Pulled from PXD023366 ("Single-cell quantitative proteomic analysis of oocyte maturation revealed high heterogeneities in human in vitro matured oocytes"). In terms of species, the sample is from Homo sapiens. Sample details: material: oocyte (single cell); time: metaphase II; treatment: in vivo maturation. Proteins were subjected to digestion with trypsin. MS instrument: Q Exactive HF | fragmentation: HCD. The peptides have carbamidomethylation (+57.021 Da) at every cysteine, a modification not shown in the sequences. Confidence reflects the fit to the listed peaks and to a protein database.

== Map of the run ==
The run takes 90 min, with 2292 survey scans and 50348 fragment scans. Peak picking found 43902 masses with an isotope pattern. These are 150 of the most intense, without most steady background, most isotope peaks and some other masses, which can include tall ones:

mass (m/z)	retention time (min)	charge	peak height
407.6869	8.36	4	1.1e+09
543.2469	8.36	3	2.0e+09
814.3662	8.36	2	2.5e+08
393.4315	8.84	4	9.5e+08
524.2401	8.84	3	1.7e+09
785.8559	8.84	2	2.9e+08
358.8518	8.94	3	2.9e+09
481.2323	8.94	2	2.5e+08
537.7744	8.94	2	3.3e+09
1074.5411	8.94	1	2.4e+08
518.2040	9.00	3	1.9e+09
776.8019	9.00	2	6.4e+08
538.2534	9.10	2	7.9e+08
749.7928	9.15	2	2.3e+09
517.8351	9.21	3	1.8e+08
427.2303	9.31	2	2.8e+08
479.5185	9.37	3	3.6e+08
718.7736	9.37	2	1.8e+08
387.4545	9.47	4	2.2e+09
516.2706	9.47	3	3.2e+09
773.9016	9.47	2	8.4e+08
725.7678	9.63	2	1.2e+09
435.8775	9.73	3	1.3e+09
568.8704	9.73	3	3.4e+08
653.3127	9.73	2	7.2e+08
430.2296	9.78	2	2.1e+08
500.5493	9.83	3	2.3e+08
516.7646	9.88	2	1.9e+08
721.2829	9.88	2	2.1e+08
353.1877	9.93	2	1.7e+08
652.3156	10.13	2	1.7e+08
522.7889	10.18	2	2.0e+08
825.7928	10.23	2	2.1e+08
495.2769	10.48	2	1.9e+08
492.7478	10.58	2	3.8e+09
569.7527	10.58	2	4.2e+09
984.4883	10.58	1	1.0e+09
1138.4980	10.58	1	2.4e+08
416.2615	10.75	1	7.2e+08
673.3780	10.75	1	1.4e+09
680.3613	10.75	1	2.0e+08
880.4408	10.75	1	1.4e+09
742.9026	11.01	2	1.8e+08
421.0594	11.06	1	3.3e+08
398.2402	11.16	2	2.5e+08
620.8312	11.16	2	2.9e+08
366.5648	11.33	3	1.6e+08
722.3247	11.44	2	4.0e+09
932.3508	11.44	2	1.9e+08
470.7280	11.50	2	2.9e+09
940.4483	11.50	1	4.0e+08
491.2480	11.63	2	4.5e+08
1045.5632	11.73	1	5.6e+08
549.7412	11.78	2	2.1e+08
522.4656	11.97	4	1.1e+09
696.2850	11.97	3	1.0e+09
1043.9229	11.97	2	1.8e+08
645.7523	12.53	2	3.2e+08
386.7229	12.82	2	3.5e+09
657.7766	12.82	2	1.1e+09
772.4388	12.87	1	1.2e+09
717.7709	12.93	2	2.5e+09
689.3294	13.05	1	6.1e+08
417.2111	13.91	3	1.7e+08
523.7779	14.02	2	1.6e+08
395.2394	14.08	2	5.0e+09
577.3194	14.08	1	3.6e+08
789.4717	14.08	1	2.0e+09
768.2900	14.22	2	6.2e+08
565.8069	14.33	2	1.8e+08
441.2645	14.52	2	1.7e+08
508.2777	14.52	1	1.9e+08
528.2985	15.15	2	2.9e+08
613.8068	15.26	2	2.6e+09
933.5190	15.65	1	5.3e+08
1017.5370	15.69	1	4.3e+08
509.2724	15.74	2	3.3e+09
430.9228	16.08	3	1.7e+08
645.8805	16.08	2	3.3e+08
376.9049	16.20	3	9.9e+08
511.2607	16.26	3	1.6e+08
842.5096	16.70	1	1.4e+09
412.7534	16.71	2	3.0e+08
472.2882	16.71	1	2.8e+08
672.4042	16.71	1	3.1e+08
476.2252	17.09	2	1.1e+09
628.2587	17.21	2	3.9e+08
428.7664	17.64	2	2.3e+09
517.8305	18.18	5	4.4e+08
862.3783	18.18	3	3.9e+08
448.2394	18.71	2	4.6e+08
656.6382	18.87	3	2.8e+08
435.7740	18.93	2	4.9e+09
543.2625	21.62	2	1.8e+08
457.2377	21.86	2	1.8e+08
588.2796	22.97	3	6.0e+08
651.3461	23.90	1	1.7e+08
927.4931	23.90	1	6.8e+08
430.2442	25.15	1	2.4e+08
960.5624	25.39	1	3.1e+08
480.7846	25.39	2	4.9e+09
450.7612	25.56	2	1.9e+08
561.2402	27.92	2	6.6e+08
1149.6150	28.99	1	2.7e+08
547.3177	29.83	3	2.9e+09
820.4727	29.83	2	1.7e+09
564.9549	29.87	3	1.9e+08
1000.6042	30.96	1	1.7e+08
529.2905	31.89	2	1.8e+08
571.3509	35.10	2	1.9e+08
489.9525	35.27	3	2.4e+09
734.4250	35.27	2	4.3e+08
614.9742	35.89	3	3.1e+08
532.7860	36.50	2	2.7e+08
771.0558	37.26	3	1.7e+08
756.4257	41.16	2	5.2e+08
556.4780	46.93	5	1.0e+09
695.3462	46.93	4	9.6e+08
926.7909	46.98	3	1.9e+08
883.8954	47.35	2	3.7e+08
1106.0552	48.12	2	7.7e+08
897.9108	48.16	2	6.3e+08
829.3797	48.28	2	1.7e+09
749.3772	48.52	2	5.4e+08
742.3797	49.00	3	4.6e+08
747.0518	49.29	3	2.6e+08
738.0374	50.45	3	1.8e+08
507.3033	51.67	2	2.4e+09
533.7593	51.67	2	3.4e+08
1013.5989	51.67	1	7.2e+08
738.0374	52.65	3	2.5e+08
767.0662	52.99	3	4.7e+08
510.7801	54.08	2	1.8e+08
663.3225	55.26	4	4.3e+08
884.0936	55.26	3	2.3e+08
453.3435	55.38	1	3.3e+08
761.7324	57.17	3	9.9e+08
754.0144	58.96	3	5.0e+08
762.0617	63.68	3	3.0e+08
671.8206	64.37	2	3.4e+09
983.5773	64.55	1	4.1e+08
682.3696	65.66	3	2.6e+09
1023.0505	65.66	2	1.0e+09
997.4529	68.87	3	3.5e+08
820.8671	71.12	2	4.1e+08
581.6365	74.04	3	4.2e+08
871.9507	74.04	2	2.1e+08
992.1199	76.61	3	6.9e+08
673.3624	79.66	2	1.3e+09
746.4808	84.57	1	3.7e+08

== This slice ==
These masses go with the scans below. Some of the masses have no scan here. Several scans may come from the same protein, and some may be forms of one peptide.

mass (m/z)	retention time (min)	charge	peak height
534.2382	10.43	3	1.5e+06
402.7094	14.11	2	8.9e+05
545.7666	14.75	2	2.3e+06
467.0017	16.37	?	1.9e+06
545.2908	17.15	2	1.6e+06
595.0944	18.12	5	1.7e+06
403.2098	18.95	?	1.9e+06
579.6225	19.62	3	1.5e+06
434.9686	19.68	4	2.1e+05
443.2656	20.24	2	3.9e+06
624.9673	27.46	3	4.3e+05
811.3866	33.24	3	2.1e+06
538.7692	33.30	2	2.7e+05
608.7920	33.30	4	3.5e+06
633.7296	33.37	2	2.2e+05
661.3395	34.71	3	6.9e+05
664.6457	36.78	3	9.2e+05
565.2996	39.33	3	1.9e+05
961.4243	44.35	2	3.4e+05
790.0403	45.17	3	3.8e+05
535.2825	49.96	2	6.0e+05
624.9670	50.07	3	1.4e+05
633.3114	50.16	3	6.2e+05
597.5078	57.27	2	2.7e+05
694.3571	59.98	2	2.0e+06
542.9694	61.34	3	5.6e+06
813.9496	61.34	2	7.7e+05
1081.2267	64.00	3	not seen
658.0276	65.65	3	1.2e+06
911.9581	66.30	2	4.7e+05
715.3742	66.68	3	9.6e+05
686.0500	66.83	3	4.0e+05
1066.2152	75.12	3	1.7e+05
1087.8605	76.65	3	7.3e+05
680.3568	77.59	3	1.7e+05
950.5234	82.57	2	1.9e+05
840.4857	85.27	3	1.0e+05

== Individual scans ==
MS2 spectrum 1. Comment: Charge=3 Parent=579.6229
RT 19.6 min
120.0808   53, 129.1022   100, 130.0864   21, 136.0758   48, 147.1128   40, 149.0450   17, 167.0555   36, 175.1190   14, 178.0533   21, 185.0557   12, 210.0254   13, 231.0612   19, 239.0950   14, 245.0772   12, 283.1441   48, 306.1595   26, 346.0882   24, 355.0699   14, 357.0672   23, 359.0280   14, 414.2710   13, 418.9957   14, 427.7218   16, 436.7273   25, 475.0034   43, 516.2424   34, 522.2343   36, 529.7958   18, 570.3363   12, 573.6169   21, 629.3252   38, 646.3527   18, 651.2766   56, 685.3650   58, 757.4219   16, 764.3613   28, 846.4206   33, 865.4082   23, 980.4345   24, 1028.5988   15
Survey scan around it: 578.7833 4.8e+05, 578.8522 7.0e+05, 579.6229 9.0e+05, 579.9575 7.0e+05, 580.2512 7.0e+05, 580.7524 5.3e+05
Likeliest peptide: TREELKDTLESEMR (secure)
Source protein: DnaJ homolog subfamily C member 13 (DNAJC13, O75165)
Peak identities:
175.12: y1
306.16: y2
427.72: b7-H2O++
436.73: b7++
516.24: b4
522.23: y4
573.62: prec-H2O+++
629.33: b5
651.28: y5
757.42: b6
764.36: y6
865.41: y7
980.43: y8

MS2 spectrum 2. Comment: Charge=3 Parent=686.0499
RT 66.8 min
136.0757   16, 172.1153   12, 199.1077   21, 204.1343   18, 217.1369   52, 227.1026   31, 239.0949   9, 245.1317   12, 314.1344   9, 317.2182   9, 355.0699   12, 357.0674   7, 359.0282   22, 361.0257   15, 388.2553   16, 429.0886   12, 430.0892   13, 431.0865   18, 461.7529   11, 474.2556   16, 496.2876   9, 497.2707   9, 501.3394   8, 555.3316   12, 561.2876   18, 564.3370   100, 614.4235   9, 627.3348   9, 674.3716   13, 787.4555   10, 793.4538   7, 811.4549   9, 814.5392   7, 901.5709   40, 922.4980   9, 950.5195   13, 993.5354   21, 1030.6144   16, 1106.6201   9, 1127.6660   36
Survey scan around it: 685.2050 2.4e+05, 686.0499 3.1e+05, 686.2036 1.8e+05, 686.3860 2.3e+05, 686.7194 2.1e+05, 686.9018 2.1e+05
Likeliest peptide: REPIPSLEAIYLLSPTEK (secure)
Source protein: Syntaxin-binding protein 2 (STXBP2, Q15833)
Peak identities:
136.08: imm. Y
461.75: b8++
474.26: y4
496.29: b4
497.27: b9++
561.29: y5
674.37: y6
787.46: y7
793.45: b7
922.50: b8
950.52: y8
993.54: b9
1106.62: b10
Another precursor seems to contribute: MLPESSLLIALGK [z=2] - y2 204.13, b2 245.13, y3 317.22, y4 388.26, y5 501.34, y6 614.42, y8 814.54, y9 901.57, y10 1030.61, y11 1127.67

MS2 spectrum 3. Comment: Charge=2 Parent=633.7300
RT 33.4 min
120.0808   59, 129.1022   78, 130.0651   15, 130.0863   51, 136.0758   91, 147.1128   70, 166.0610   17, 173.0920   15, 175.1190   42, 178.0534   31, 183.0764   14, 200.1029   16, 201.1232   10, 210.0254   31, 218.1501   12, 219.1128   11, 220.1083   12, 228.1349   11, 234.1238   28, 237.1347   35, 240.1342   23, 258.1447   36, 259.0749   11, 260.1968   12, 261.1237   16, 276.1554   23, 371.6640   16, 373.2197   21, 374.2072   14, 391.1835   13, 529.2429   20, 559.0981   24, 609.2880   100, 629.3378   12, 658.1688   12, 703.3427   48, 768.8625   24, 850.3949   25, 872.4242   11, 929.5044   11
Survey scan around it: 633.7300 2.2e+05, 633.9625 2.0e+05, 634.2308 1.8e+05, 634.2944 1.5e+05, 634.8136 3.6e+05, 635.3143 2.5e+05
Likeliest peptide: NFEDVAFDEK with an iron(III) ion in place of three protons (+52.911 Da) (unlocalised) (probable)
Source protein: Protein disulfide-isomerase (P4HB, P07237)
Peak identities:
120.08: imm. F
129.10: y1-H2O
130.09: y1-NH3
147.11: y1
234.12: a2
258.14: y2-H2O
276.16: y2
391.18: y3
559.10: b4
609.29: y5
658.17: b5

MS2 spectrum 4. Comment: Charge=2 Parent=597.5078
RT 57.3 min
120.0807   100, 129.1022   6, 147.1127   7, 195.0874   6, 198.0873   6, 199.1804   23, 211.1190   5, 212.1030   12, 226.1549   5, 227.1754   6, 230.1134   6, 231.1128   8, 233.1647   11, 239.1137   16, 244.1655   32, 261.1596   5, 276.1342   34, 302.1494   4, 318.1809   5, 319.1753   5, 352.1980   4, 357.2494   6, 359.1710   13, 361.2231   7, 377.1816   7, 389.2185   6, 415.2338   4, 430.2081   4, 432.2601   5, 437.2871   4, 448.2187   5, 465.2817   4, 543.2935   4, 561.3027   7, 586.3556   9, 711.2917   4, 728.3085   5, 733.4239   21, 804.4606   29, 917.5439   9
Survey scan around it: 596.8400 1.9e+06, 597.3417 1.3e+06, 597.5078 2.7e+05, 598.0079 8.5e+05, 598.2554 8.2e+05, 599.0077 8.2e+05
Likeliest peptide: unassigned

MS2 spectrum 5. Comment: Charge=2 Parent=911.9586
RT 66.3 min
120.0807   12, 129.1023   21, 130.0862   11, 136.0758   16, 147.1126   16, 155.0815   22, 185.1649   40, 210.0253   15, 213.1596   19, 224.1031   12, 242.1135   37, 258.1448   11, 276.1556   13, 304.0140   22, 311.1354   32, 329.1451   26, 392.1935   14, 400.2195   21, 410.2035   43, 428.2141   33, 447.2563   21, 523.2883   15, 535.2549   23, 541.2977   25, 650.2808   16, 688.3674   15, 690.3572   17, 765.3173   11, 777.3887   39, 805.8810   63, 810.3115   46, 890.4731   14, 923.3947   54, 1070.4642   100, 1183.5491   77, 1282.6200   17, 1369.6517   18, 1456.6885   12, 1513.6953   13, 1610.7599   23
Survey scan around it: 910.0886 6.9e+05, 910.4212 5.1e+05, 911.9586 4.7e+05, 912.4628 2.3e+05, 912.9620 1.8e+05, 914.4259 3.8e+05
Likeliest peptide: VLPGSSVLFLCDMQEK (secure)
Source protein: Isochorismatase domain-containing protein 2 (ISOC2, Q96AB3)
Peak identities:
120.08: imm. F
129.10: y1-H2O
130.09: y1-NH3
147.11: y1
155.08: internal PG
185.16: a2
213.16: b2
224.10: internal PGS-H2O
242.11: internal PGS
258.14: y2-H2O
276.16: y2
329.15: internal PGSS
428.21: internal PGSSV
523.29: b6-H2O
535.25: y4
541.30: b6
650.28: y5
805.88: y14++
810.31: y6
923.39: y7
1070.46: y8
1183.55: y9
1282.62: y10
1369.65: y11
1456.69: y12
1513.70: y13
1610.76: y14

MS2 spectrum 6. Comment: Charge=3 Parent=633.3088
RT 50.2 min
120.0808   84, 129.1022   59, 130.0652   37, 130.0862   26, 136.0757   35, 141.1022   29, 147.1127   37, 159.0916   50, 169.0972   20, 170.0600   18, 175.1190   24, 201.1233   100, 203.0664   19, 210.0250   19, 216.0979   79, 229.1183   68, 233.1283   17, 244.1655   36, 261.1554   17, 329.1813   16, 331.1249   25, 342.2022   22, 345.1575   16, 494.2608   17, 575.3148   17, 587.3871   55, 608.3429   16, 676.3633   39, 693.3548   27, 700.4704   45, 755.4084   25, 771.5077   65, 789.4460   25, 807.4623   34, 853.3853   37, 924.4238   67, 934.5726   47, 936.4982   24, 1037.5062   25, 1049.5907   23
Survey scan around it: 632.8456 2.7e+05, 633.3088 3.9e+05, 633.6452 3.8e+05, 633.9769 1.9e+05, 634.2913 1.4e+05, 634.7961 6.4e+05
Likeliest peptide: APYSFTFNSQFEFGKK (probable)
Source protein: Growth/differentiation factor 9 (GDF9, O60383)
Peak identities:
120.08: imm. F
129.10: y1-H2O
130.09: y1-NH3
136.08: imm. Y
141.10: a2
147.11: y1
169.10: b2
608.34: y5
755.41: y6
Another precursor seems to contribute: TNLESILSYPK [z=2] - b2 216.10, y2 244.17, b3 329.18, y4 494.26, y7 807.46, y8 936.50, y9 1049.59

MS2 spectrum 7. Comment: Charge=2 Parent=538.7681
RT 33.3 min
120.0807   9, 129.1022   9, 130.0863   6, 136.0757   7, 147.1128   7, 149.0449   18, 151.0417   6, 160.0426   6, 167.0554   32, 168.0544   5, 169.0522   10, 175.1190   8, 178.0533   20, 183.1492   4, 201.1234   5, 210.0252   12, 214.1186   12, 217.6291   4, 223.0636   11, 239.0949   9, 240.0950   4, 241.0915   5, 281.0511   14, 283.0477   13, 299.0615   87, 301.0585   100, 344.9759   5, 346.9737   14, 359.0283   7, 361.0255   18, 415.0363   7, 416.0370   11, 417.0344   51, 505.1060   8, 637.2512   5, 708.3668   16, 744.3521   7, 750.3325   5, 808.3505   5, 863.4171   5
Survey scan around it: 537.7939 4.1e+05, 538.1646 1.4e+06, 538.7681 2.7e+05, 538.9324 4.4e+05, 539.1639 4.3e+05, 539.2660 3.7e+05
Likeliest peptide: VNLLEMDDK (probable)
Source protein: Serine/threonine-protein kinase Chk1 (CHEK1, O14757)
Peak identities:
129.10: y1-H2O
130.09: y1-NH3
147.11: y1
214.12: b2
637.25: y5
750.33: y6
863.42: y7

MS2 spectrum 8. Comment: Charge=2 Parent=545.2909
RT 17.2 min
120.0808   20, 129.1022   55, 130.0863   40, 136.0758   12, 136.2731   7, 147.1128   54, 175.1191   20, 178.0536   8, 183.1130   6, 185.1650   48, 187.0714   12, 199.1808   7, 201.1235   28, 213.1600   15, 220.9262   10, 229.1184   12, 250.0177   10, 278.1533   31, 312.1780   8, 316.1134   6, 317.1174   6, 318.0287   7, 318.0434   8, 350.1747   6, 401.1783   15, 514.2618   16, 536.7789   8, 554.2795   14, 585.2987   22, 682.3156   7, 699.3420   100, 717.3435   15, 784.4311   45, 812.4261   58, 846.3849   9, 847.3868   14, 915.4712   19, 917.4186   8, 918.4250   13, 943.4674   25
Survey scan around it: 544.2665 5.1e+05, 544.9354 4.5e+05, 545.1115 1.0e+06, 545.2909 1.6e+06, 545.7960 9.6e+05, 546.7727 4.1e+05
Likeliest peptide: REDLANLMK (secure)
Source protein: NACHT, LRR and PYD domains-containing protein 14 (NLRP14, Q86W24)
Peak identities:
129.10: y1-H2O
130.09: y1-NH3
147.11: y1
201.12: internal DL-CO
229.12: internal DL
278.15: y2
350.17: b6++
401.18: b3
514.26: b4
536.78: prec-NH3++
585.30: b5
682.32: b6-NH3
699.34: b6
784.43: a7
812.43: b7
915.47: a8
943.47: b8

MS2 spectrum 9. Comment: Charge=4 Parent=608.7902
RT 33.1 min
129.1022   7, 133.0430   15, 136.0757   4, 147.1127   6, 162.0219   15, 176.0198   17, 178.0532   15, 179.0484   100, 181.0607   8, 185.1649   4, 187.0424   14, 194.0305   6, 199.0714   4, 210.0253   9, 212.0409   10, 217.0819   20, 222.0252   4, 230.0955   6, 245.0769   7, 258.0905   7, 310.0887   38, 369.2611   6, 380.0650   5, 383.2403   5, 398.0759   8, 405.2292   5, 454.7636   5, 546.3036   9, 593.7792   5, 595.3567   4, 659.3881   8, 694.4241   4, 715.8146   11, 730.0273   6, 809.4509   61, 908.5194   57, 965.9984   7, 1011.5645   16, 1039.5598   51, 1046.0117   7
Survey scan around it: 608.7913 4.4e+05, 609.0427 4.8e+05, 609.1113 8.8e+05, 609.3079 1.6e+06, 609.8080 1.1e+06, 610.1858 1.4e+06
Likeliest peptide: DEPCSSTSRPALEEDVIYHVK (probable)
Source protein: E3 ubiquitin-protein ligase UHRF1 (UHRF1, Q96T88)
Peak identities:
129.10: y1-H2O
133.04: imm. C(cam)
136.08: imm. Y
147.11: y1
217.08: a2
245.08: b2
383.24: y3
546.30: y4
659.39: y5
715.81: b13++
730.03: y19+++
966.00: y17++
1046.01: y18++

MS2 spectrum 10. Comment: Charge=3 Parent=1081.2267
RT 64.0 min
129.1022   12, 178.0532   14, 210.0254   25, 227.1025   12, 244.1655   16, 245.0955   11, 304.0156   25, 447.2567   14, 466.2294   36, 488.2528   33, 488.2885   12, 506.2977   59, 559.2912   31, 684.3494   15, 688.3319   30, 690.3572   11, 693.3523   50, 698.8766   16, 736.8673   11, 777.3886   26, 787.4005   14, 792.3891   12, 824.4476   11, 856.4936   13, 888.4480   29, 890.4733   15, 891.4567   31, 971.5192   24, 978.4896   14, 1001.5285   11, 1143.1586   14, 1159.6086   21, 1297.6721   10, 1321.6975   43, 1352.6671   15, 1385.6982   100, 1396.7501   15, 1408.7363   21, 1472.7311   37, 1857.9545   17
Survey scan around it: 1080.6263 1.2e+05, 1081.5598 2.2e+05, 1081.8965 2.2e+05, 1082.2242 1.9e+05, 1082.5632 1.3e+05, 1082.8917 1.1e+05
Likeliest peptide: GPIAMQSGPKPLFRRMSSLVGPTQSFFM[Oxidation]R picked at isotope +2 (uncertain)
Source protein: B-lymphocyte antigen CD20 (MS4A1, P11836), if the peptide is right
Peak identities:
684.35: y12-H2O++
693.35: y12++
736.87: y13++
971.52: b18++
1321.70: y23++
1385.70: y12
1408.74: y13-CH4SO
1472.73: y13

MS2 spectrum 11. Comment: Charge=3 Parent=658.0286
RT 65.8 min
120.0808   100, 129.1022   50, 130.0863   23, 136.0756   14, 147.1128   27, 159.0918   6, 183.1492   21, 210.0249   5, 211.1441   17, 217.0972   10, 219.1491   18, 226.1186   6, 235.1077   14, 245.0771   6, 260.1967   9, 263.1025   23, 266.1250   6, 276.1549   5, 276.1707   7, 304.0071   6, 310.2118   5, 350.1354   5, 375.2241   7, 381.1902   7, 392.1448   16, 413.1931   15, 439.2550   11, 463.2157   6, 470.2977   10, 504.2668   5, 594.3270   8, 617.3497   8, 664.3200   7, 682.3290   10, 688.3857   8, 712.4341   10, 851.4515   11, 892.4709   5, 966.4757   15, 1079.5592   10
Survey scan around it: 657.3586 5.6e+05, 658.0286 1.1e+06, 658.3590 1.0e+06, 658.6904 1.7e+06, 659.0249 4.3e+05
Likeliest peptide: FSVPHVCARFGPGGQLIK picked at isotope +2 (uncertain)
Source protein: Protein transport protein Sec16A (SEC16A, O15027), if the peptide is right
Peak identities:
120.08: imm. F
129.10: y1-H2O
130.09: y1-NH3
147.11: y1
217.10: b2-H2O
235.11: b2
260.20: y2
712.43: y7

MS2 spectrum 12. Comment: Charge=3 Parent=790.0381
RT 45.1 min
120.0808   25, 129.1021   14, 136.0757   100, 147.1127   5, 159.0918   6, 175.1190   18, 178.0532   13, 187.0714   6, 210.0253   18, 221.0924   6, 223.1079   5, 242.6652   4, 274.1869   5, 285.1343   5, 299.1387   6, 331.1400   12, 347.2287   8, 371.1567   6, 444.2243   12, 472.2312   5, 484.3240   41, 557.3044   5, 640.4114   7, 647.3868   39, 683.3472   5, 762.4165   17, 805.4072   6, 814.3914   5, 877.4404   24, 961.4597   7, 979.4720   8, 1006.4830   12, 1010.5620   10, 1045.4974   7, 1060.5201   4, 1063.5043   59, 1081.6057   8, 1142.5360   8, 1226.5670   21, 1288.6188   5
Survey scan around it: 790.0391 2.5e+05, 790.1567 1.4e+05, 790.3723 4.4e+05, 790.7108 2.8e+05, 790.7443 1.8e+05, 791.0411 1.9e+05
Likeliest peptide: IAKDETFSSYYGEDDYPIVR (secure)
Source protein: Zona pellucida sperm-binding protein 1 (ZP1, P60852)
Peak identities:
120.08: imm. F
136.08: imm. Y
175.12: y1
187.07: internal GE
221.09: internal YG
242.67: y4++
274.19: y2
484.32: y4
647.39: y5
762.42: y6
805.41: b7
877.44: y7
961.46: b9-H2O
979.47: b9
1006.48: y8
1045.50: y9-H2O
1063.50: y9
1142.54: b10
1226.57: y10

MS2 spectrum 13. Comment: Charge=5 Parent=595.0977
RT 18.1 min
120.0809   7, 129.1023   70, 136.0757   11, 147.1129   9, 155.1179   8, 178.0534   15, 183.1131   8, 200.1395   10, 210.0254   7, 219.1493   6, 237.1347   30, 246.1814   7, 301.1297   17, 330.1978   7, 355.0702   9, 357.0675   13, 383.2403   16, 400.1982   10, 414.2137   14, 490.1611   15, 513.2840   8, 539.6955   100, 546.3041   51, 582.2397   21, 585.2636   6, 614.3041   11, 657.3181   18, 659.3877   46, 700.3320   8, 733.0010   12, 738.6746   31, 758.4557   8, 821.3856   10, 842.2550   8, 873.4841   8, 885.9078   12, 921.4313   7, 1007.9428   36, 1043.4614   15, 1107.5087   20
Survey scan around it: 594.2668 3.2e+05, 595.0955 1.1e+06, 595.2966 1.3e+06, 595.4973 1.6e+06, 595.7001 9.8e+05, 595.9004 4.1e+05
Against scan 9, the neutral mass is about 539.32 Da heavier. The peaks in common include that scan's y1, y3, y4 and y5.
Likeliest peptide: KAPSRDEPCSSTSRPALEEDVIYHVK (probable)
Source protein: E3 ubiquitin-protein ligase UHRF1 (UHRF1, Q96T88)
Peak identities:
129.10: y1-H2O
136.08: imm. Y
147.11: y1
183.11: b2-NH3
200.14: b2
246.18: y2
330.20: y5++
383.24: y3
400.20: internal YHV
414.21: internal IYH
513.28: internal VIYH
546.30: y4
585.26: internal PSRDE
614.30: b17+++
657.32: b18+++
659.39: y5
700.33: b19+++
738.67: b20+++
758.46: y6
873.48: y7
1107.51: b20++

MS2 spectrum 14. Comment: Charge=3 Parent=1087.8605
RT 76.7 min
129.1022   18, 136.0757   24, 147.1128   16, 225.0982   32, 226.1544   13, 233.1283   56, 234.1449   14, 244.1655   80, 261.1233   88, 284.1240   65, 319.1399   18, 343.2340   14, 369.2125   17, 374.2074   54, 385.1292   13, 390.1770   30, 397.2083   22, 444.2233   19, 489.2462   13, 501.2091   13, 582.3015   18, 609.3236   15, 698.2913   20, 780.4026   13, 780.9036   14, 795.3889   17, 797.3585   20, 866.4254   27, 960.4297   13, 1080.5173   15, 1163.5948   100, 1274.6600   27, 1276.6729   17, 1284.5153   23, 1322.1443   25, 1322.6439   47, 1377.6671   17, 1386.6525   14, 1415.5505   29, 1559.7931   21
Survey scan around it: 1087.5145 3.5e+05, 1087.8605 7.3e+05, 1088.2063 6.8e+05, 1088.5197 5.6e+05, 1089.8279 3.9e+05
Likeliest peptide: FGNAVQ[Deamidated]PICLPDSDDKVEPGILCLSSGWGK picked at isotope +1 (uncertain); else FGNAVQPICLPDSDDKVEPGILCLSSGWGK picked at isotope +2 (outside chance)
Source protein: Ovochymase-1 (OVCH1, Q7RTY7), if the peptide is right
Peak identities for the first candidate:
129.10: y1-H2O
147.11: y1
319.14: b3
390.18: b4
489.25: b5
1080.52: y20++
1274.66: y12
1322.14: y24++
1322.64: y24++ M+1
1377.67: y25-H2O++
1386.65: y25++

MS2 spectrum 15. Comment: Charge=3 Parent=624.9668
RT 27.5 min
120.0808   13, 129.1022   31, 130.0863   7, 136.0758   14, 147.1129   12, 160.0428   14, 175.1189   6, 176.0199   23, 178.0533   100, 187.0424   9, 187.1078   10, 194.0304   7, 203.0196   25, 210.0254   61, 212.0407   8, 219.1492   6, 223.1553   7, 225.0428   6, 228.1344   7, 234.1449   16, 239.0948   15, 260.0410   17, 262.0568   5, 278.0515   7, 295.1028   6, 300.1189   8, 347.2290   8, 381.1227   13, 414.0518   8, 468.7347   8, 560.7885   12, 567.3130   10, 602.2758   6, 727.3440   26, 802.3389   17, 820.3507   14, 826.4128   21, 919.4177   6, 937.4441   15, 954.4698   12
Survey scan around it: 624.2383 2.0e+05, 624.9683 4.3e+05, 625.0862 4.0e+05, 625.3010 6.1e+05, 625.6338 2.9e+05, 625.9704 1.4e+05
Likeliest peptide: ASKPSDM[Oxidation]SVQVCGYISK (secure)
Source protein: DnaJ homolog subfamily C member 13 (DNAJC13, O75165)
Peak identities:
129.10: y1-H2O
130.09: y1-NH3
136.08: imm. Y
147.11: y1
234.14: y2
300.12: internal PSD
347.23: y3
381.12: internal CGY
468.73: y8-H2O++
567.31: y5
727.34: y6
802.34: b8-H2O
820.35: b8
826.41: y7
919.42: b9
937.44: y8-NH3
954.47: y8

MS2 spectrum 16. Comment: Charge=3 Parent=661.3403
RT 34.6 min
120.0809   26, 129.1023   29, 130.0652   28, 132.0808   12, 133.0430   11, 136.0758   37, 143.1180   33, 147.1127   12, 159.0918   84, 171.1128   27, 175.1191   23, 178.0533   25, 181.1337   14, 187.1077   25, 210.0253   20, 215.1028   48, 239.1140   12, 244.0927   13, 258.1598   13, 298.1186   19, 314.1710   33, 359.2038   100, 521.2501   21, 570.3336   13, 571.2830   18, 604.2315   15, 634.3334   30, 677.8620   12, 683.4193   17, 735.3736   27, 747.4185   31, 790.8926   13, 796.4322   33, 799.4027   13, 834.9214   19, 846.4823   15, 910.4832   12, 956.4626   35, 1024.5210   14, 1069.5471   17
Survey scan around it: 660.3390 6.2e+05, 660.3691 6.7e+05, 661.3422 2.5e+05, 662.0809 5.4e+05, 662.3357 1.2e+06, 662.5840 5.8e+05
Likeliest peptide: VDVAQDATLICPKPDPSR (secure)
Source protein: Zona pellucida sperm-binding protein 1 (ZP1, P60852)
Peak identities:
133.04: imm. C(cam)
175.12: y1
187.11: a2
215.10: b2
244.09: internal QD
314.17: b3
359.20: y3
571.28: y5
677.86: y12++
735.37: y13++
790.89: y14-NH3++
796.43: y7
799.40: y14++
834.92: y15++
956.46: y8
1069.55: y9
Another precursor seems to contribute: AVENYLIQM[Oxidation]AR [z=2] - b2 171.11, y4 521.25, y5 634.33, y6 747.42, y7 910.48, y8 1024.52

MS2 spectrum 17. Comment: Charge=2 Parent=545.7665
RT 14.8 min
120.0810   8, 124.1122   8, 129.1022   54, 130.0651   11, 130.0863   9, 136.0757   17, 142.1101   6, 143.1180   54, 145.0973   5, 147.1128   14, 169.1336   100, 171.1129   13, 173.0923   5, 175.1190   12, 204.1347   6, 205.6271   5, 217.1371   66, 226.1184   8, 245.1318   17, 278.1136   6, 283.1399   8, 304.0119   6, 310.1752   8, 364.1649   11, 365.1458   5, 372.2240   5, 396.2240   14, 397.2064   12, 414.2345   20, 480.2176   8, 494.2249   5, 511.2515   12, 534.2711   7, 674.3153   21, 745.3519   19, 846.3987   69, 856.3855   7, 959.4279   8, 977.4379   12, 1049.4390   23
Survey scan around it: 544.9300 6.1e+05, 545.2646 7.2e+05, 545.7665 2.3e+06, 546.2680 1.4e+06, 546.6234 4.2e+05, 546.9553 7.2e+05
Likeliest peptide: LMTAYNSYK (secure)
Source protein: Protein sel-1 homolog 1 (SEL1L, Q9UBV2)
Peak identities:
129.10: y1-H2O
130.09: y1-NH3
136.08: imm. Y
145.10: internal TA-CO
147.11: y1
173.09: internal TA
217.14: a2
245.13: b2
278.11: internal YN
310.18: y2
365.15: internal YNS
397.21: y3
480.22: y8-H2O++
494.22: y4-NH3
511.25: y4
674.32: y5
745.35: y6
846.40: y7
959.43: y8-H2O
977.44: y8

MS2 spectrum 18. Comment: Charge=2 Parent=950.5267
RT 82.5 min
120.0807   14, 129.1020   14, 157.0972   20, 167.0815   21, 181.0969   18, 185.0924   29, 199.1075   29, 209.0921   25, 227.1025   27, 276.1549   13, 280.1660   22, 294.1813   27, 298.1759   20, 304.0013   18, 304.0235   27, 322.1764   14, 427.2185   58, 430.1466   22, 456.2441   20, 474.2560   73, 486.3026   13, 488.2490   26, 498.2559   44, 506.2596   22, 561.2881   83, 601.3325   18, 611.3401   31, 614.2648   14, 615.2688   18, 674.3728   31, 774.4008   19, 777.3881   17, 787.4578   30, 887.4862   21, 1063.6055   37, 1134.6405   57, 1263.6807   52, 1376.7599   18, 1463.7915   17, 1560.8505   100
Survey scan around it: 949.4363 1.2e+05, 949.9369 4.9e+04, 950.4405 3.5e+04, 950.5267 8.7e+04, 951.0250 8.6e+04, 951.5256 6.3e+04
Compared with scan 2, the neutral mass is about 156.09 Da lighter. Recurring here: scan 2's y4, y5, y6 and y7.
Likeliest peptide: EPIPSLEAIYLLSPTEK (probable)
Source protein: Syntaxin-binding protein 2 (STXBP2, Q15833)
Peak identities:
129.10: y1-H2O
157.10: internal PS-CO
167.08: internal PS-H2O
185.09: internal PS
199.11: a2
209.09: b2-H2O
227.10: b2
276.15: y2
280.17: internal IPS-H2O
298.18: internal IPS
322.18: b3-H2O
427.22: internal PSLE
456.24: y4-H2O
474.26: y4
498.26: internal PSLEA
506.26: b5-H2O
561.29: y5
611.34: internal PSLEAI
674.37: y6
787.46: y7
1063.61: y9
1134.64: y10
1263.68: y11
1376.76: y12
1463.79: y13
1560.85: y14

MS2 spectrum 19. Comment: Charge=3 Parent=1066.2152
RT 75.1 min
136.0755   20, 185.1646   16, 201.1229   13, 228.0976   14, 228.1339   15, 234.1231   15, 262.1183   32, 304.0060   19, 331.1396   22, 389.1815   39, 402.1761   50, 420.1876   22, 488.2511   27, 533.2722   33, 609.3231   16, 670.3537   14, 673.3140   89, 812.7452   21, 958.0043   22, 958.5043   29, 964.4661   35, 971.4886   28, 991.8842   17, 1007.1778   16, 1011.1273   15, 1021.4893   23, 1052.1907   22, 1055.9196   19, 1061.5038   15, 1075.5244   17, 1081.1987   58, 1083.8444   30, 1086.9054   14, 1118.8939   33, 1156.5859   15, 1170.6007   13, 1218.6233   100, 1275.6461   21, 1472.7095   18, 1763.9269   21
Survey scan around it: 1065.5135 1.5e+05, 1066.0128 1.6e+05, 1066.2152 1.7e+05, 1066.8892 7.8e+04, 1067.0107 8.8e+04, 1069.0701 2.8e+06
Likeliest peptide: NFSAIINPPQACILAIGASEDKLVPADNEK picked at isotope +1 (uncertain); else NFSAIIN[Deamidated]PPQACILAIGASEDKLVPADNEK (outside chance)
Source protein: Dihydrolipoyllysine-residue acetyltransferase component of pyruvate dehydrogenase complex, mitochondrial (DLAT, P10515), if the peptide is right
Peak identities for the first candidate:
234.12: a2
262.12: b2
331.14: b3-H2O
402.18: b4-H2O
420.19: b4
533.27: b5
673.31: y6
1218.62: y23++
1275.65: y24++
1472.71: y14
1763.93: b17-NH3

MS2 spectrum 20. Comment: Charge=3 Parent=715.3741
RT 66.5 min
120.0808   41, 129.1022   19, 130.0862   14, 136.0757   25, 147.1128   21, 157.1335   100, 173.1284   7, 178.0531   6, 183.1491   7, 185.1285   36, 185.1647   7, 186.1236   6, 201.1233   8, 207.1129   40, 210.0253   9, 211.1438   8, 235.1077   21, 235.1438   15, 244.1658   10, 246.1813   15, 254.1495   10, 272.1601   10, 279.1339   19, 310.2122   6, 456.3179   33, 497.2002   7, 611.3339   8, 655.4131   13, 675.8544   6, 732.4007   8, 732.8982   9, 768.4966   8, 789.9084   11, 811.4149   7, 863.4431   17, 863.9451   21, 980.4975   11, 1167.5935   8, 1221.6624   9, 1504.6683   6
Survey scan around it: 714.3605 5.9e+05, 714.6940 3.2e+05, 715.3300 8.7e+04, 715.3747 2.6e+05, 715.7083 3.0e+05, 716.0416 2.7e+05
Likeliest peptide: AISFFDLESDNHLAQPLVK (secure)
Source protein: Probable ATP-dependent RNA helicase DDX4 (DDX4, Q9NQI0)
Peak identities:
120.08: imm. F
129.10: y1-H2O
130.09: y1-NH3
147.11: y1
157.13: a2
173.13: internal IS-CO
183.15: internal PL-CO
185.13: b2
201.12: internal IS
207.11: internal SF-CO
211.14: internal PL
235.11: internal SF
244.17: a3
246.18: y2
254.15: b3-H2O
272.16: b3
310.21: internal PLV
456.32: y4
497.20: internal SFFD
611.33: y11++
655.41: y6
675.85: y12++
732.40: y13++
732.90: y13++ M+1
768.50: y7
789.91: y14++
863.44: y15++
863.95: y15++ M+1
980.50: y17++
1221.66: y11

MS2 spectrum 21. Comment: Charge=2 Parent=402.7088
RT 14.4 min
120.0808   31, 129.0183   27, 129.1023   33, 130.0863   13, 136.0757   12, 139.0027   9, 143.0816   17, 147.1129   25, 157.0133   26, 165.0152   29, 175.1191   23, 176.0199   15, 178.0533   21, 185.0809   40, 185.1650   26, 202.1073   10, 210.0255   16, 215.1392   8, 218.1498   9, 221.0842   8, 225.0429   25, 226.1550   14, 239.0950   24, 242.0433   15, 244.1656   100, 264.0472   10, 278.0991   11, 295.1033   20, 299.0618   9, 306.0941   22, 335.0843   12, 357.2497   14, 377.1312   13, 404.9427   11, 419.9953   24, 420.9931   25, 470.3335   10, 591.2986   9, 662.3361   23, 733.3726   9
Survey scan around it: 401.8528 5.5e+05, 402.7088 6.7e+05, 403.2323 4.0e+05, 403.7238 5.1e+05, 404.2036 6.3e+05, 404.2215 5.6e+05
Likeliest peptide: AAAESDLK (probable)
Source protein: Dedicator of cytokinesis protein 2 (DOCK2, Q92608)
Peak identities:
129.10: y1-H2O
130.09: y1-NH3
143.08: b2
147.11: y1
591.30: y5
662.34: y6
733.37: y7

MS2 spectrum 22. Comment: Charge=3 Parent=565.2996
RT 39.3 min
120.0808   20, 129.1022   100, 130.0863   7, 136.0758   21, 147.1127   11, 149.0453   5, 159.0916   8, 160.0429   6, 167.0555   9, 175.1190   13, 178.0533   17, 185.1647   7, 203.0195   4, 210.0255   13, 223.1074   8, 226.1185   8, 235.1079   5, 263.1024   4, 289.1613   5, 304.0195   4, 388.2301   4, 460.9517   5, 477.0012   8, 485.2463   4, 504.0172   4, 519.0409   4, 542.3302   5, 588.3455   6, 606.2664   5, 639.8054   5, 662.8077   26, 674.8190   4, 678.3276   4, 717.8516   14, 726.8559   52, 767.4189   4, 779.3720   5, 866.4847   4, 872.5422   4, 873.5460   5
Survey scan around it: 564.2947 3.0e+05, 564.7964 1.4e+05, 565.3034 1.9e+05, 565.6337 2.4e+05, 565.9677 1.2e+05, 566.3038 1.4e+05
Likeliest peptide: LKPQYLEELPGQLK and a calcium ion in place of two protons (+37.947 Da), position not fixed by the fragments (uncertain)
Source protein: Glutathione S-transferase Mu 3 (GSTM3, P21266), if the peptide is right
Peak identities:
129.10: y1-H2O
130.09: y1-NH3
136.08: imm. Y
147.11: y1
542.33: y5
678.33: y11++
717.85: b12++
726.86: y12++

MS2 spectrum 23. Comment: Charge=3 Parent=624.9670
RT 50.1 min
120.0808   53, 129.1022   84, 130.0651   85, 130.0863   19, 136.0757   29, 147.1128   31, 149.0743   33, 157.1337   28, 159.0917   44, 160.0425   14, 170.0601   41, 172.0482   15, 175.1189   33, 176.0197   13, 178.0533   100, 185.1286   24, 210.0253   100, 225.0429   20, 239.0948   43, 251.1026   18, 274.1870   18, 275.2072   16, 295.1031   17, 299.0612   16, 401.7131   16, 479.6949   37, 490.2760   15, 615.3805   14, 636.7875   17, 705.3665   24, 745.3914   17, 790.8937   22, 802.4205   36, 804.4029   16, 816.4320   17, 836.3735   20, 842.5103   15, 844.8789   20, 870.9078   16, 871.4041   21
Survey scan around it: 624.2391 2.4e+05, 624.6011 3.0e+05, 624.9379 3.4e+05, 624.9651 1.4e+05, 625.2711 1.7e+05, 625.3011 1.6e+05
Likeliest peptide: IATSLDGFDVASVQQQR with a potassium ion in place of a proton (+37.956 Da) (unlocalised) (uncertain)
Source protein: Perilipin-3 (PLIN3, O60664), if the peptide is right
Peak identities:
120.08: imm. F
157.13: a2
175.12: y1
185.13: b2
636.79: y11++
745.39: y6
816.43: y7
836.37: y15-NH3++
844.88: y15++
871.40: y16-H2O++

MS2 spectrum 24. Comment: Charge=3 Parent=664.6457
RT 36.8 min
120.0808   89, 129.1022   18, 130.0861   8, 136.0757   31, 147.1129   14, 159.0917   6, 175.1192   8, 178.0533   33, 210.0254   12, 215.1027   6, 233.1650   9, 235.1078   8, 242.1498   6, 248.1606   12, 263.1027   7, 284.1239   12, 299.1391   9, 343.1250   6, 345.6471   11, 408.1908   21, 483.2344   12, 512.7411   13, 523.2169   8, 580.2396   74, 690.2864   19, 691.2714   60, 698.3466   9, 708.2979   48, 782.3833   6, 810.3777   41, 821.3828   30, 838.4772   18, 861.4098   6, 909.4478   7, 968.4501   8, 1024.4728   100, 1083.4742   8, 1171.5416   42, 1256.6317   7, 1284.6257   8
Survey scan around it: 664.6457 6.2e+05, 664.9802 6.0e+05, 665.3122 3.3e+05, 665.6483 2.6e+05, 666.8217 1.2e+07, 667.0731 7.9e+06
Likeliest peptide: YYRPTEVDFLQGDCTK (secure)
Source protein: GDP-mannose 4,6 dehydratase (GMDS, O60547)
Peak identities:
120.08: imm. F
129.10: y1-H2O
130.09: y1-NH3
136.08: imm. Y
147.11: y1
215.10: internal VD
235.11: internal DF-CO
242.15: internal LQ
248.16: y2
263.10: internal DF
299.14: a2
345.65: y6-H2O++
408.19: y3
483.23: b3
512.74: b8++
523.22: y4
580.24: y5
690.29: y6-H2O
691.27: y6-NH3
708.30: y6
782.38: a6
810.38: b6
821.38: y7
909.45: b7
968.45: y8
1024.47: b8
1083.47: y9
1171.54: b9
1256.63: a10
1284.63: b10

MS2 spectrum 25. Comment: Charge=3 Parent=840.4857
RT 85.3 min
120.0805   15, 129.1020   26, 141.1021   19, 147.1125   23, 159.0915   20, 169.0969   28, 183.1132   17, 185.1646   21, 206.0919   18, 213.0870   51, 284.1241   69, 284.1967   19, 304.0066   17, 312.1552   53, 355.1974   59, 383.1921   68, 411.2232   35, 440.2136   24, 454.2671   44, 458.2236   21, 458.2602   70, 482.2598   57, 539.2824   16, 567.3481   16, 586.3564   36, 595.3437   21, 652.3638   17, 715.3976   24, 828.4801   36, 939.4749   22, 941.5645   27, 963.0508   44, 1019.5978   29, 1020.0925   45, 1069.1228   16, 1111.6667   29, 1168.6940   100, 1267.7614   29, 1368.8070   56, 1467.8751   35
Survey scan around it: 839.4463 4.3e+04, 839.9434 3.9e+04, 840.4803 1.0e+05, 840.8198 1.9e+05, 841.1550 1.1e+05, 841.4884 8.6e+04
Likeliest peptide: APDVVIGADTIVTVGGLILEKPVDK (secure)
Source protein: Probable bifunctional dTTP/UTP pyrophosphatase/methyltransferase protein (ASMTL, O95671)
Peak identities:
129.10: y1-H2O
141.10: a2
147.11: y1
169.10: b2
213.09: internal PD
284.12: b3
284.20: internal GLI
312.16: internal PDV
355.20: a4
383.19: b4
411.22: internal PDVV
454.27: a5
458.26: y4
482.26: b5
567.35: a6
586.36: y5
595.34: b6
652.36: b7
715.40: y6
828.48: y7
939.47: b10
941.56: y8
963.05: y19++
1019.60: y20++
1020.09: y20++ M+1
1069.12: y21++
1111.67: y10
1168.69: y11
1267.76: y12
1368.81: y13
1467.88: y14

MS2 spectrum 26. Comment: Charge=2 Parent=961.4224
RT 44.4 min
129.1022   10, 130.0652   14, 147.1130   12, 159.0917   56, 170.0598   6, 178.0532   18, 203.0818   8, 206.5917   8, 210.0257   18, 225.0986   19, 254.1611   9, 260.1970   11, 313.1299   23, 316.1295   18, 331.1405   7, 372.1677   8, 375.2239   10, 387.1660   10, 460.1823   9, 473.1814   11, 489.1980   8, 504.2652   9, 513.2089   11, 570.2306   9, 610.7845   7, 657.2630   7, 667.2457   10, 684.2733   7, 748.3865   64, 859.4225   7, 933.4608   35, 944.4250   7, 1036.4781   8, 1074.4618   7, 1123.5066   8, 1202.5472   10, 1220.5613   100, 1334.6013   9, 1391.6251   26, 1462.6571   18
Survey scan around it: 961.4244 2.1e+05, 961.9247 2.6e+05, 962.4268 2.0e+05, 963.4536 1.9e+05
Likeliest peptide: GSWEAGNPSCQPFEDLK (secure)
Source protein: NACHT, LRR and PYD domains-containing protein 14 (NLRP14, Q86W24)
Peak identities:
129.10: y1-H2O
147.11: y1
159.09: imm. W
260.20: y2
313.13: b3-H2O
316.13: internal WE
331.14: b3
375.22: y3
387.17: internal WEA
460.18: b4
473.18: internal PSCQ
489.20: internal PFED
504.27: y4
513.21: b5-H2O
570.23: b6-H2O
610.78: y10++
684.27: b7-H2O
748.39: y6
859.42: y7-NH3
1036.48: y8
1123.51: y9
1202.55: y10-H2O
1220.56: y10
1334.60: y11
1391.63: y12
1462.66: y13

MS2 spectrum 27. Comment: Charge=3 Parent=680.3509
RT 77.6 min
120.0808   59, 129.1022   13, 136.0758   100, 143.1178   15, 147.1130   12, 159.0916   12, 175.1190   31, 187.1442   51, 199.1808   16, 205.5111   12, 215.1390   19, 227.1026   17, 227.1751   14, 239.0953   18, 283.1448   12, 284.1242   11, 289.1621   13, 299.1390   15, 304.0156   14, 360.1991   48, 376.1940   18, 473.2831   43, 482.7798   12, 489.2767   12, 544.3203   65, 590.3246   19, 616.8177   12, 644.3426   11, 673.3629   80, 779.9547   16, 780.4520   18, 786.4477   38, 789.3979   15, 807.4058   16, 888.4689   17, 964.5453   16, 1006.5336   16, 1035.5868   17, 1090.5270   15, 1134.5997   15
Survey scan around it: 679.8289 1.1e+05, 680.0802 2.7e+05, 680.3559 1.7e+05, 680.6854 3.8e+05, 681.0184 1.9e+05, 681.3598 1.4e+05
Likeliest peptide: LGLTMQYPEGYLEALANR (secure)
Source protein: E3 ubiquitin-protein ligase UHRF1 (UHRF1, Q96T88)
Peak identities:
136.08: imm. Y
143.12: a2
175.12: y1
187.14: internal LT-CO
215.14: internal LT
227.10: internal PE
284.12: internal PEG
289.16: y2
360.20: y3
473.28: y4
544.32: y5
616.82: y11++
644.34: b6
673.36: y6
786.45: y7
789.40: b7-H2O
807.41: b7
1006.53: y9
1090.53: b10

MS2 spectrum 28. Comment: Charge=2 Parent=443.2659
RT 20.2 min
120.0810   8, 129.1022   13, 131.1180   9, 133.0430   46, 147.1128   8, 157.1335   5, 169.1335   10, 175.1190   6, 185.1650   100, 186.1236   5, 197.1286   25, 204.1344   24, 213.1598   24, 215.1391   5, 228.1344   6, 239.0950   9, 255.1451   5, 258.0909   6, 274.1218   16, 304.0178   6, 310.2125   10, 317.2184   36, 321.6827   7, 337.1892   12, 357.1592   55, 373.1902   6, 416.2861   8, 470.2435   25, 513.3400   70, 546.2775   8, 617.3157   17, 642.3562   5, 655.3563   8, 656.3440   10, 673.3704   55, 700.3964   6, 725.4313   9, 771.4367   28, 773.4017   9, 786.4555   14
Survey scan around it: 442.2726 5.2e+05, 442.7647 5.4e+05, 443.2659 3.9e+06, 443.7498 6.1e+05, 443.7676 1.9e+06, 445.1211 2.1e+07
Likeliest peptide: VLCPVIGK (secure)
Source protein: Probable bifunctional dTTP/UTP pyrophosphatase/methyltransferase protein (ASMTL, O95671)
Peak identities:
129.10: y1-H2O
133.04: imm. C(cam)
147.11: y1
169.13: internal PV-CO
185.17: a2
186.12: y2-H2O
197.13: internal PV
204.13: y2
213.16: b2
258.09: internal CP
274.12: internal LC
310.21: internal PVI
317.22: y3
337.19: y6++
357.16: internal CPV
373.19: b3
416.29: y4
470.24: b4
513.34: y5
656.34: y6-NH3
673.37: y6
786.46: y7

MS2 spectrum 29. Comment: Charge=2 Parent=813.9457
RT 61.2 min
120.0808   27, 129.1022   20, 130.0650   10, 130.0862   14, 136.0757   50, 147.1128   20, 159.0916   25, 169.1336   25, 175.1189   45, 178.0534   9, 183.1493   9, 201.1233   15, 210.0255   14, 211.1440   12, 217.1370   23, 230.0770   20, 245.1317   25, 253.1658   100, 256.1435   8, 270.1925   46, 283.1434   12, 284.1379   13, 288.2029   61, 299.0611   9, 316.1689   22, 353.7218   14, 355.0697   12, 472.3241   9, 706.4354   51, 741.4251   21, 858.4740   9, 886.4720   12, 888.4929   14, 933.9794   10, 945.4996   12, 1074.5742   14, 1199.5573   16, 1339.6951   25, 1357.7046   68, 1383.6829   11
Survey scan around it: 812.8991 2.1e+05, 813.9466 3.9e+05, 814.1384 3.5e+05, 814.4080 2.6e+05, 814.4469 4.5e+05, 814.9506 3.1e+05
Likeliest peptide: IRPWWFPVQELR (probable)
Source protein: Oocyte-expressed protein homolog (OOEP, A6NGQ2)
Peak identities:
120.08: imm. F
159.09: imm. W
175.12: y1
253.17: b2-NH3
256.14: internal PW-CO
270.19: b2
284.14: internal PW
288.20: y2
741.43: y6
858.47: a6
886.47: b6
888.49: y7
1074.57: y8
1339.70: b10
1357.70: y10

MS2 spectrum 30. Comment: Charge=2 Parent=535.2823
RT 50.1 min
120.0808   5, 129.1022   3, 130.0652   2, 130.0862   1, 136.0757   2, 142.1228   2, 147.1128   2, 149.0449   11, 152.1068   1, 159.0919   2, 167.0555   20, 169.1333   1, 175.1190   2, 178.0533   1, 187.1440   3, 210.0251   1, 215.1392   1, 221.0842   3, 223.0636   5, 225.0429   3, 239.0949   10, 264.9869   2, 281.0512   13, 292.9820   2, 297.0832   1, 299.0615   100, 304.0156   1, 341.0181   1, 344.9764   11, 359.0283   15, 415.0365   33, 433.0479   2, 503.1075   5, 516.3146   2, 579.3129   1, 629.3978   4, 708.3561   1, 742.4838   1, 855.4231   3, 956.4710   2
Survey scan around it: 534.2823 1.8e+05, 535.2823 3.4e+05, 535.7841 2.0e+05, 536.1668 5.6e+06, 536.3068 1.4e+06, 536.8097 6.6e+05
Likeliest peptide: LTFEDFAVK (probable)
Source protein: Ovochymase-1 (OVCH1, Q7RTY7)
Peak identities:
120.08: imm. F
129.10: y1-H2O
130.09: y1-NH3
147.11: y1
187.14: a2
215.14: b2
579.31: y5
708.36: y6
855.42: y7
956.47: y8

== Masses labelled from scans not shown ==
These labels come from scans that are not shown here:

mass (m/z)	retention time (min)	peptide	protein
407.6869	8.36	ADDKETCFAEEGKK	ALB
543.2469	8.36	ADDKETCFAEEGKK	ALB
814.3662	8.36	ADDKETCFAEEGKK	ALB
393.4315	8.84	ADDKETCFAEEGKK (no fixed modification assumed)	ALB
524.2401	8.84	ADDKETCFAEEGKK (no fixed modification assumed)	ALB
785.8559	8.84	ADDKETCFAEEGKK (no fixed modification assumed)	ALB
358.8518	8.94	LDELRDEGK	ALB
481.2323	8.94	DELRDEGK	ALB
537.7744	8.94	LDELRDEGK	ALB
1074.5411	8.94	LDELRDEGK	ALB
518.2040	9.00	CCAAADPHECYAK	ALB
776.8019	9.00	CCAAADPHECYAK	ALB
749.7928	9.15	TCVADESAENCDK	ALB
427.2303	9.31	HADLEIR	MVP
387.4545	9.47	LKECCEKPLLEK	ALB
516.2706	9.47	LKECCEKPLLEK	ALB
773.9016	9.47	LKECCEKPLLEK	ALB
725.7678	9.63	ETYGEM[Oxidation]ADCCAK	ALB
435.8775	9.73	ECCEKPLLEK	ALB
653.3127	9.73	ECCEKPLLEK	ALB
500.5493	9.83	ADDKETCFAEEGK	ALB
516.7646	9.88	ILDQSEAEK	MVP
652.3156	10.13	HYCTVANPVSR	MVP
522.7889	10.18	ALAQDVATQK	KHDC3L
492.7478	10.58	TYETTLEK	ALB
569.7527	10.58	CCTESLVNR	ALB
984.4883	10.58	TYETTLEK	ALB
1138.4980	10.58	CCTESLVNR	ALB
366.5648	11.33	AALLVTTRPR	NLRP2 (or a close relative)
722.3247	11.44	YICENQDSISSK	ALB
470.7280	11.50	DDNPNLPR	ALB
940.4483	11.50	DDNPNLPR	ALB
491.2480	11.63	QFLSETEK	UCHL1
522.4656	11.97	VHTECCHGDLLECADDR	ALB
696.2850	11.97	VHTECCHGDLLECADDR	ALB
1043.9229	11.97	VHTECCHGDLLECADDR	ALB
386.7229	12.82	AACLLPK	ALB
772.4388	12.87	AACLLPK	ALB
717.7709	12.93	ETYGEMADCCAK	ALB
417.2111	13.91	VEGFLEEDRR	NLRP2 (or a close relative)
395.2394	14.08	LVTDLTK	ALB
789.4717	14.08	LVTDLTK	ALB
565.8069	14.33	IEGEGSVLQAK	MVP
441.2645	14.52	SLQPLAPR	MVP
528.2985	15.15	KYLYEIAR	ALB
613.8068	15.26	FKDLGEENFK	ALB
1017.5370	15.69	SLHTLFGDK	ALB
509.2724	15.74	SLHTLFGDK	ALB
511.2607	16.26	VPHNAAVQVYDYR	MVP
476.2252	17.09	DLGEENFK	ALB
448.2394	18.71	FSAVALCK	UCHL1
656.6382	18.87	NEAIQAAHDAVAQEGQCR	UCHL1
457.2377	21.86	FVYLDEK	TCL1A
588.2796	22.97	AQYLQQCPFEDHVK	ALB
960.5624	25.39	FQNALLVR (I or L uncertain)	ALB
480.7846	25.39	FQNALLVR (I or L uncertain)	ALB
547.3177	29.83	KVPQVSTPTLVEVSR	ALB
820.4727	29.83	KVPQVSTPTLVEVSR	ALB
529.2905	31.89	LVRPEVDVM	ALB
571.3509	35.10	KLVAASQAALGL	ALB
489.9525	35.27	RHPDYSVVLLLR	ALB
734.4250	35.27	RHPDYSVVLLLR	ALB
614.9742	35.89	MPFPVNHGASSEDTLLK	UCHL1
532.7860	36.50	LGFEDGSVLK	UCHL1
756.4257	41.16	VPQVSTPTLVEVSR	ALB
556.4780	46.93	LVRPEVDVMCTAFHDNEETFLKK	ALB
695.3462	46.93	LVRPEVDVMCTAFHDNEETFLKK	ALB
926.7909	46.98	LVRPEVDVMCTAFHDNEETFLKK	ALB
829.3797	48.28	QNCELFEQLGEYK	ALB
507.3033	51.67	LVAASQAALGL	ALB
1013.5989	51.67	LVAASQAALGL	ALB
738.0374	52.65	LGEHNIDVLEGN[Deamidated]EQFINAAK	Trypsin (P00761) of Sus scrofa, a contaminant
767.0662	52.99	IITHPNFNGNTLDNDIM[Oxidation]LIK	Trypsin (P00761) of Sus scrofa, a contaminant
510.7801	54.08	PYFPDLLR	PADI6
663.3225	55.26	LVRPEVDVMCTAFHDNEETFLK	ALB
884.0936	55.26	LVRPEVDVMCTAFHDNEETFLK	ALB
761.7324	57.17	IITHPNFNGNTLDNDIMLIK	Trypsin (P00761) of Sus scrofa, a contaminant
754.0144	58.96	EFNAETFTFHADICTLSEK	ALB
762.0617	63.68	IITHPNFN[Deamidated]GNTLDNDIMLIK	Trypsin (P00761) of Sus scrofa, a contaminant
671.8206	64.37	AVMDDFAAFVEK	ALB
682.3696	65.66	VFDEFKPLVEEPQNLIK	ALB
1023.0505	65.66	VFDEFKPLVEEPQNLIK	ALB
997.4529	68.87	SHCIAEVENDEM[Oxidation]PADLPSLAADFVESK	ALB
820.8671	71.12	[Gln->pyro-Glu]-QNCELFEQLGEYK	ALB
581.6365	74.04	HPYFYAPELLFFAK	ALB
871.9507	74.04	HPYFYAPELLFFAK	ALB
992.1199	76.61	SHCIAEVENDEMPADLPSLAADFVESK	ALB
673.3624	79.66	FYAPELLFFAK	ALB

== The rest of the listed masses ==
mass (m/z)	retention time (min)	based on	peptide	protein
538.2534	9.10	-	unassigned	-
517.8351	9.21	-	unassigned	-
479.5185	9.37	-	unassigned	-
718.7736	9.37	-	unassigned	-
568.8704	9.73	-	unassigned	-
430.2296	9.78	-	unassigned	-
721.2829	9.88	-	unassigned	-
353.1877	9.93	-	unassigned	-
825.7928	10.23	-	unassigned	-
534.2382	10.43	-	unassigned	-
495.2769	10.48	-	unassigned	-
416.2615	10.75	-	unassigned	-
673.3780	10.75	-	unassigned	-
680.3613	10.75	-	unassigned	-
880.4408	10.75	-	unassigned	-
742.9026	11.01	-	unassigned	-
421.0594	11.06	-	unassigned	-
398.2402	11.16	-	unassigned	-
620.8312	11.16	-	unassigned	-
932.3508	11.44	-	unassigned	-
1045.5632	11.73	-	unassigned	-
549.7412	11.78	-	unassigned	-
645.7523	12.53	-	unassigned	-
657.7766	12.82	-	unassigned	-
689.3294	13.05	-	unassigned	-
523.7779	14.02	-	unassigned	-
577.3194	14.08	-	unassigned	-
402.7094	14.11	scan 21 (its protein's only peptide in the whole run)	AAAESDLK	DOCK2 (rests on one peptide)
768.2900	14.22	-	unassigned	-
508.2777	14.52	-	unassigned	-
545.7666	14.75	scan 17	LMTAYNSYK	SEL1L
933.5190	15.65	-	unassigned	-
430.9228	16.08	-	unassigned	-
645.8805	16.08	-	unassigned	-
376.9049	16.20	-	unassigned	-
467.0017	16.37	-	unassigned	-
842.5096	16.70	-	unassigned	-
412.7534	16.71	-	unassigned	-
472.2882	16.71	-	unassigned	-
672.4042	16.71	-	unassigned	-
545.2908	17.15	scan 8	REDLANLMK	NLRP14
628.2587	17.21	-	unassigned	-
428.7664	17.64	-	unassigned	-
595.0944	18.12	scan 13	KAPSRDEPCSSTSRPALEEDVIYHVK	UHRF1
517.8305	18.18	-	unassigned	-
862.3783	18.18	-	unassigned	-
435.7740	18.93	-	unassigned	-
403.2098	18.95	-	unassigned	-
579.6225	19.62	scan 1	TREELKDTLESEMR	DNAJC13
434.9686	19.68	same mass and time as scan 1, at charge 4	TREELKDTLESEMR	DNAJC13
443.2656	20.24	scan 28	VLCPVIGK	ASMTL
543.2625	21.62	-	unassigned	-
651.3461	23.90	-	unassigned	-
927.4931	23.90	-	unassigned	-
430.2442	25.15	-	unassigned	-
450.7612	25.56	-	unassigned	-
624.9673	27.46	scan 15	ASKPSDM[Oxidation]SVQVCGYISK	DNAJC13
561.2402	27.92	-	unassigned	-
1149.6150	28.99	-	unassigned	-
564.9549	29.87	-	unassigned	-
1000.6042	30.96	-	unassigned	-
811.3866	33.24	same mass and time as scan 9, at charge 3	DEPCSSTSRPALEEDVIYHVK	UHRF1
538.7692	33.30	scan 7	VNLLEMDDK	CHEK1
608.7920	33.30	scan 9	DEPCSSTSRPALEEDVIYHVK	UHRF1
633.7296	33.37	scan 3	NFEDVAFDEK with an iron(III) ion in place of three protons (+52.911 Da) (unlocalised)	P4HB
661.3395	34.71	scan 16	VDVAQDATLICPKPDPSR	ZP1
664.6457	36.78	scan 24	YYRPTEVDFLQGDCTK	GMDS
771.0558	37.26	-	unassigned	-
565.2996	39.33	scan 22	LKPQYLEELPGQLK + a calcium ion in place of two protons (+37.947 Da) (site open) (only a guess)	GSTM3, if the peptide is right
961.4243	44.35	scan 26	GSWEAGNPSCQPFEDLK	NLRP14
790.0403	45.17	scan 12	IAKDETFSSYYGEDDYPIVR	ZP1
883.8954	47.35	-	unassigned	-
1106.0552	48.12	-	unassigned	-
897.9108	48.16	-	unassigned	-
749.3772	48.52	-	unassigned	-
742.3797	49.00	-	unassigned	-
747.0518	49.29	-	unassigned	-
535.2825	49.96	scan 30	LTFEDFAVK	OVCH1
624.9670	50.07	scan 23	IATSLDGFDVASVQQQR with a potassium ion in place of a proton (+37.956 Da); the site is not settled (only a guess)	PLIN3, if the peptide is right
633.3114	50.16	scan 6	APYSFTFNSQFEFGKK	GDF9
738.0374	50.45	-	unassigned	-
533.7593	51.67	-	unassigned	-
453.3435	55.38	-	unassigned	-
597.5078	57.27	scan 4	unassigned	-
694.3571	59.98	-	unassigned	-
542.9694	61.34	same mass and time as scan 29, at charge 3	IRPWWFPVQELR	OOEP
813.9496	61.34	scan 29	IRPWWFPVQELR	OOEP
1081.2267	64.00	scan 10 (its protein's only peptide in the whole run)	GPIAMQSGPKPLFRRMSSLVGPTQSFFM[Oxidation]R picked at isotope +2 (uncertain)	MS4A1, if the peptide is right (rests on one peptide)
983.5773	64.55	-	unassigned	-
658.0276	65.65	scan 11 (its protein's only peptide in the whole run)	FSVPHVCARFGPGGQLIK picked at isotope +2 (uncertain)	SEC16A, if the peptide is right (rests on one peptide)
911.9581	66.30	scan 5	VLPGSSVLFLCDMQEK	ISOC2
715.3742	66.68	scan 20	AISFFDLESDNHLAQPLVK	DDX4
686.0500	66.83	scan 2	REPIPSLEAIYLLSPTEK	STXBP2
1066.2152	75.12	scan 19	NFSAIINPPQACILAIGASEDKLVPADNEK picked at isotope +1 (uncertain)	DLAT, if the peptide is right
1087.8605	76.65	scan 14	FGNAVQ[Deamidated]PICLPDSDDKVEPGILCLSSGWGK picked at isotope +1 (only a guess)	OVCH1, if the peptide is right
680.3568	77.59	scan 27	LGLTMQYPEGYLEALANR	UHRF1
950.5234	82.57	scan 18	EPIPSLEAIYLLSPTEK	STXBP2
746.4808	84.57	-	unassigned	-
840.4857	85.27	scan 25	APDVVIGADTIVTVGGLILEKPVDK	ASMTL

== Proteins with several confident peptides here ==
- Scans 1 and 15: 2 peptides of DnaJ homolog subfamily C member 13 (DNAJC13, O75165). These scans cover residues 780-793 and 1463-1479 of its 2243 residues.
- Scans 2 and 18: 2 peptides of Syntaxin-binding protein 2 (STXBP2, Q15833). These scans cover residues 65-82 of its 593 residues.
- Scans 8 and 26: 2 peptides of NACHT, LRR and PYD domains-containing protein 14 (NLRP14, Q86W24). These scans cover residues 55-63 and 496-512 of its 1093 residues.
- Scans 9, 13 and 27: 3 peptides of E3 ubiquitin-protein ligase UHRF1 (UHRF1, Q96T88). These scans cover residues 162-187 and 601-618 of its 793 residues.
- Scans 12 and 16: 2 peptides of Zona pellucida sperm-binding protein 1 (ZP1, P60852). These scans cover residues 125-142 and 411-430 of its 638 residues.
- Scans 25 and 28: 2 peptides of Probable bifunctional dTTP/UTP pyrophosphatase/methyltransferase protein (ASMTL, O95671). These scans cover residues 2-9 and 80-104 of its 621 residues.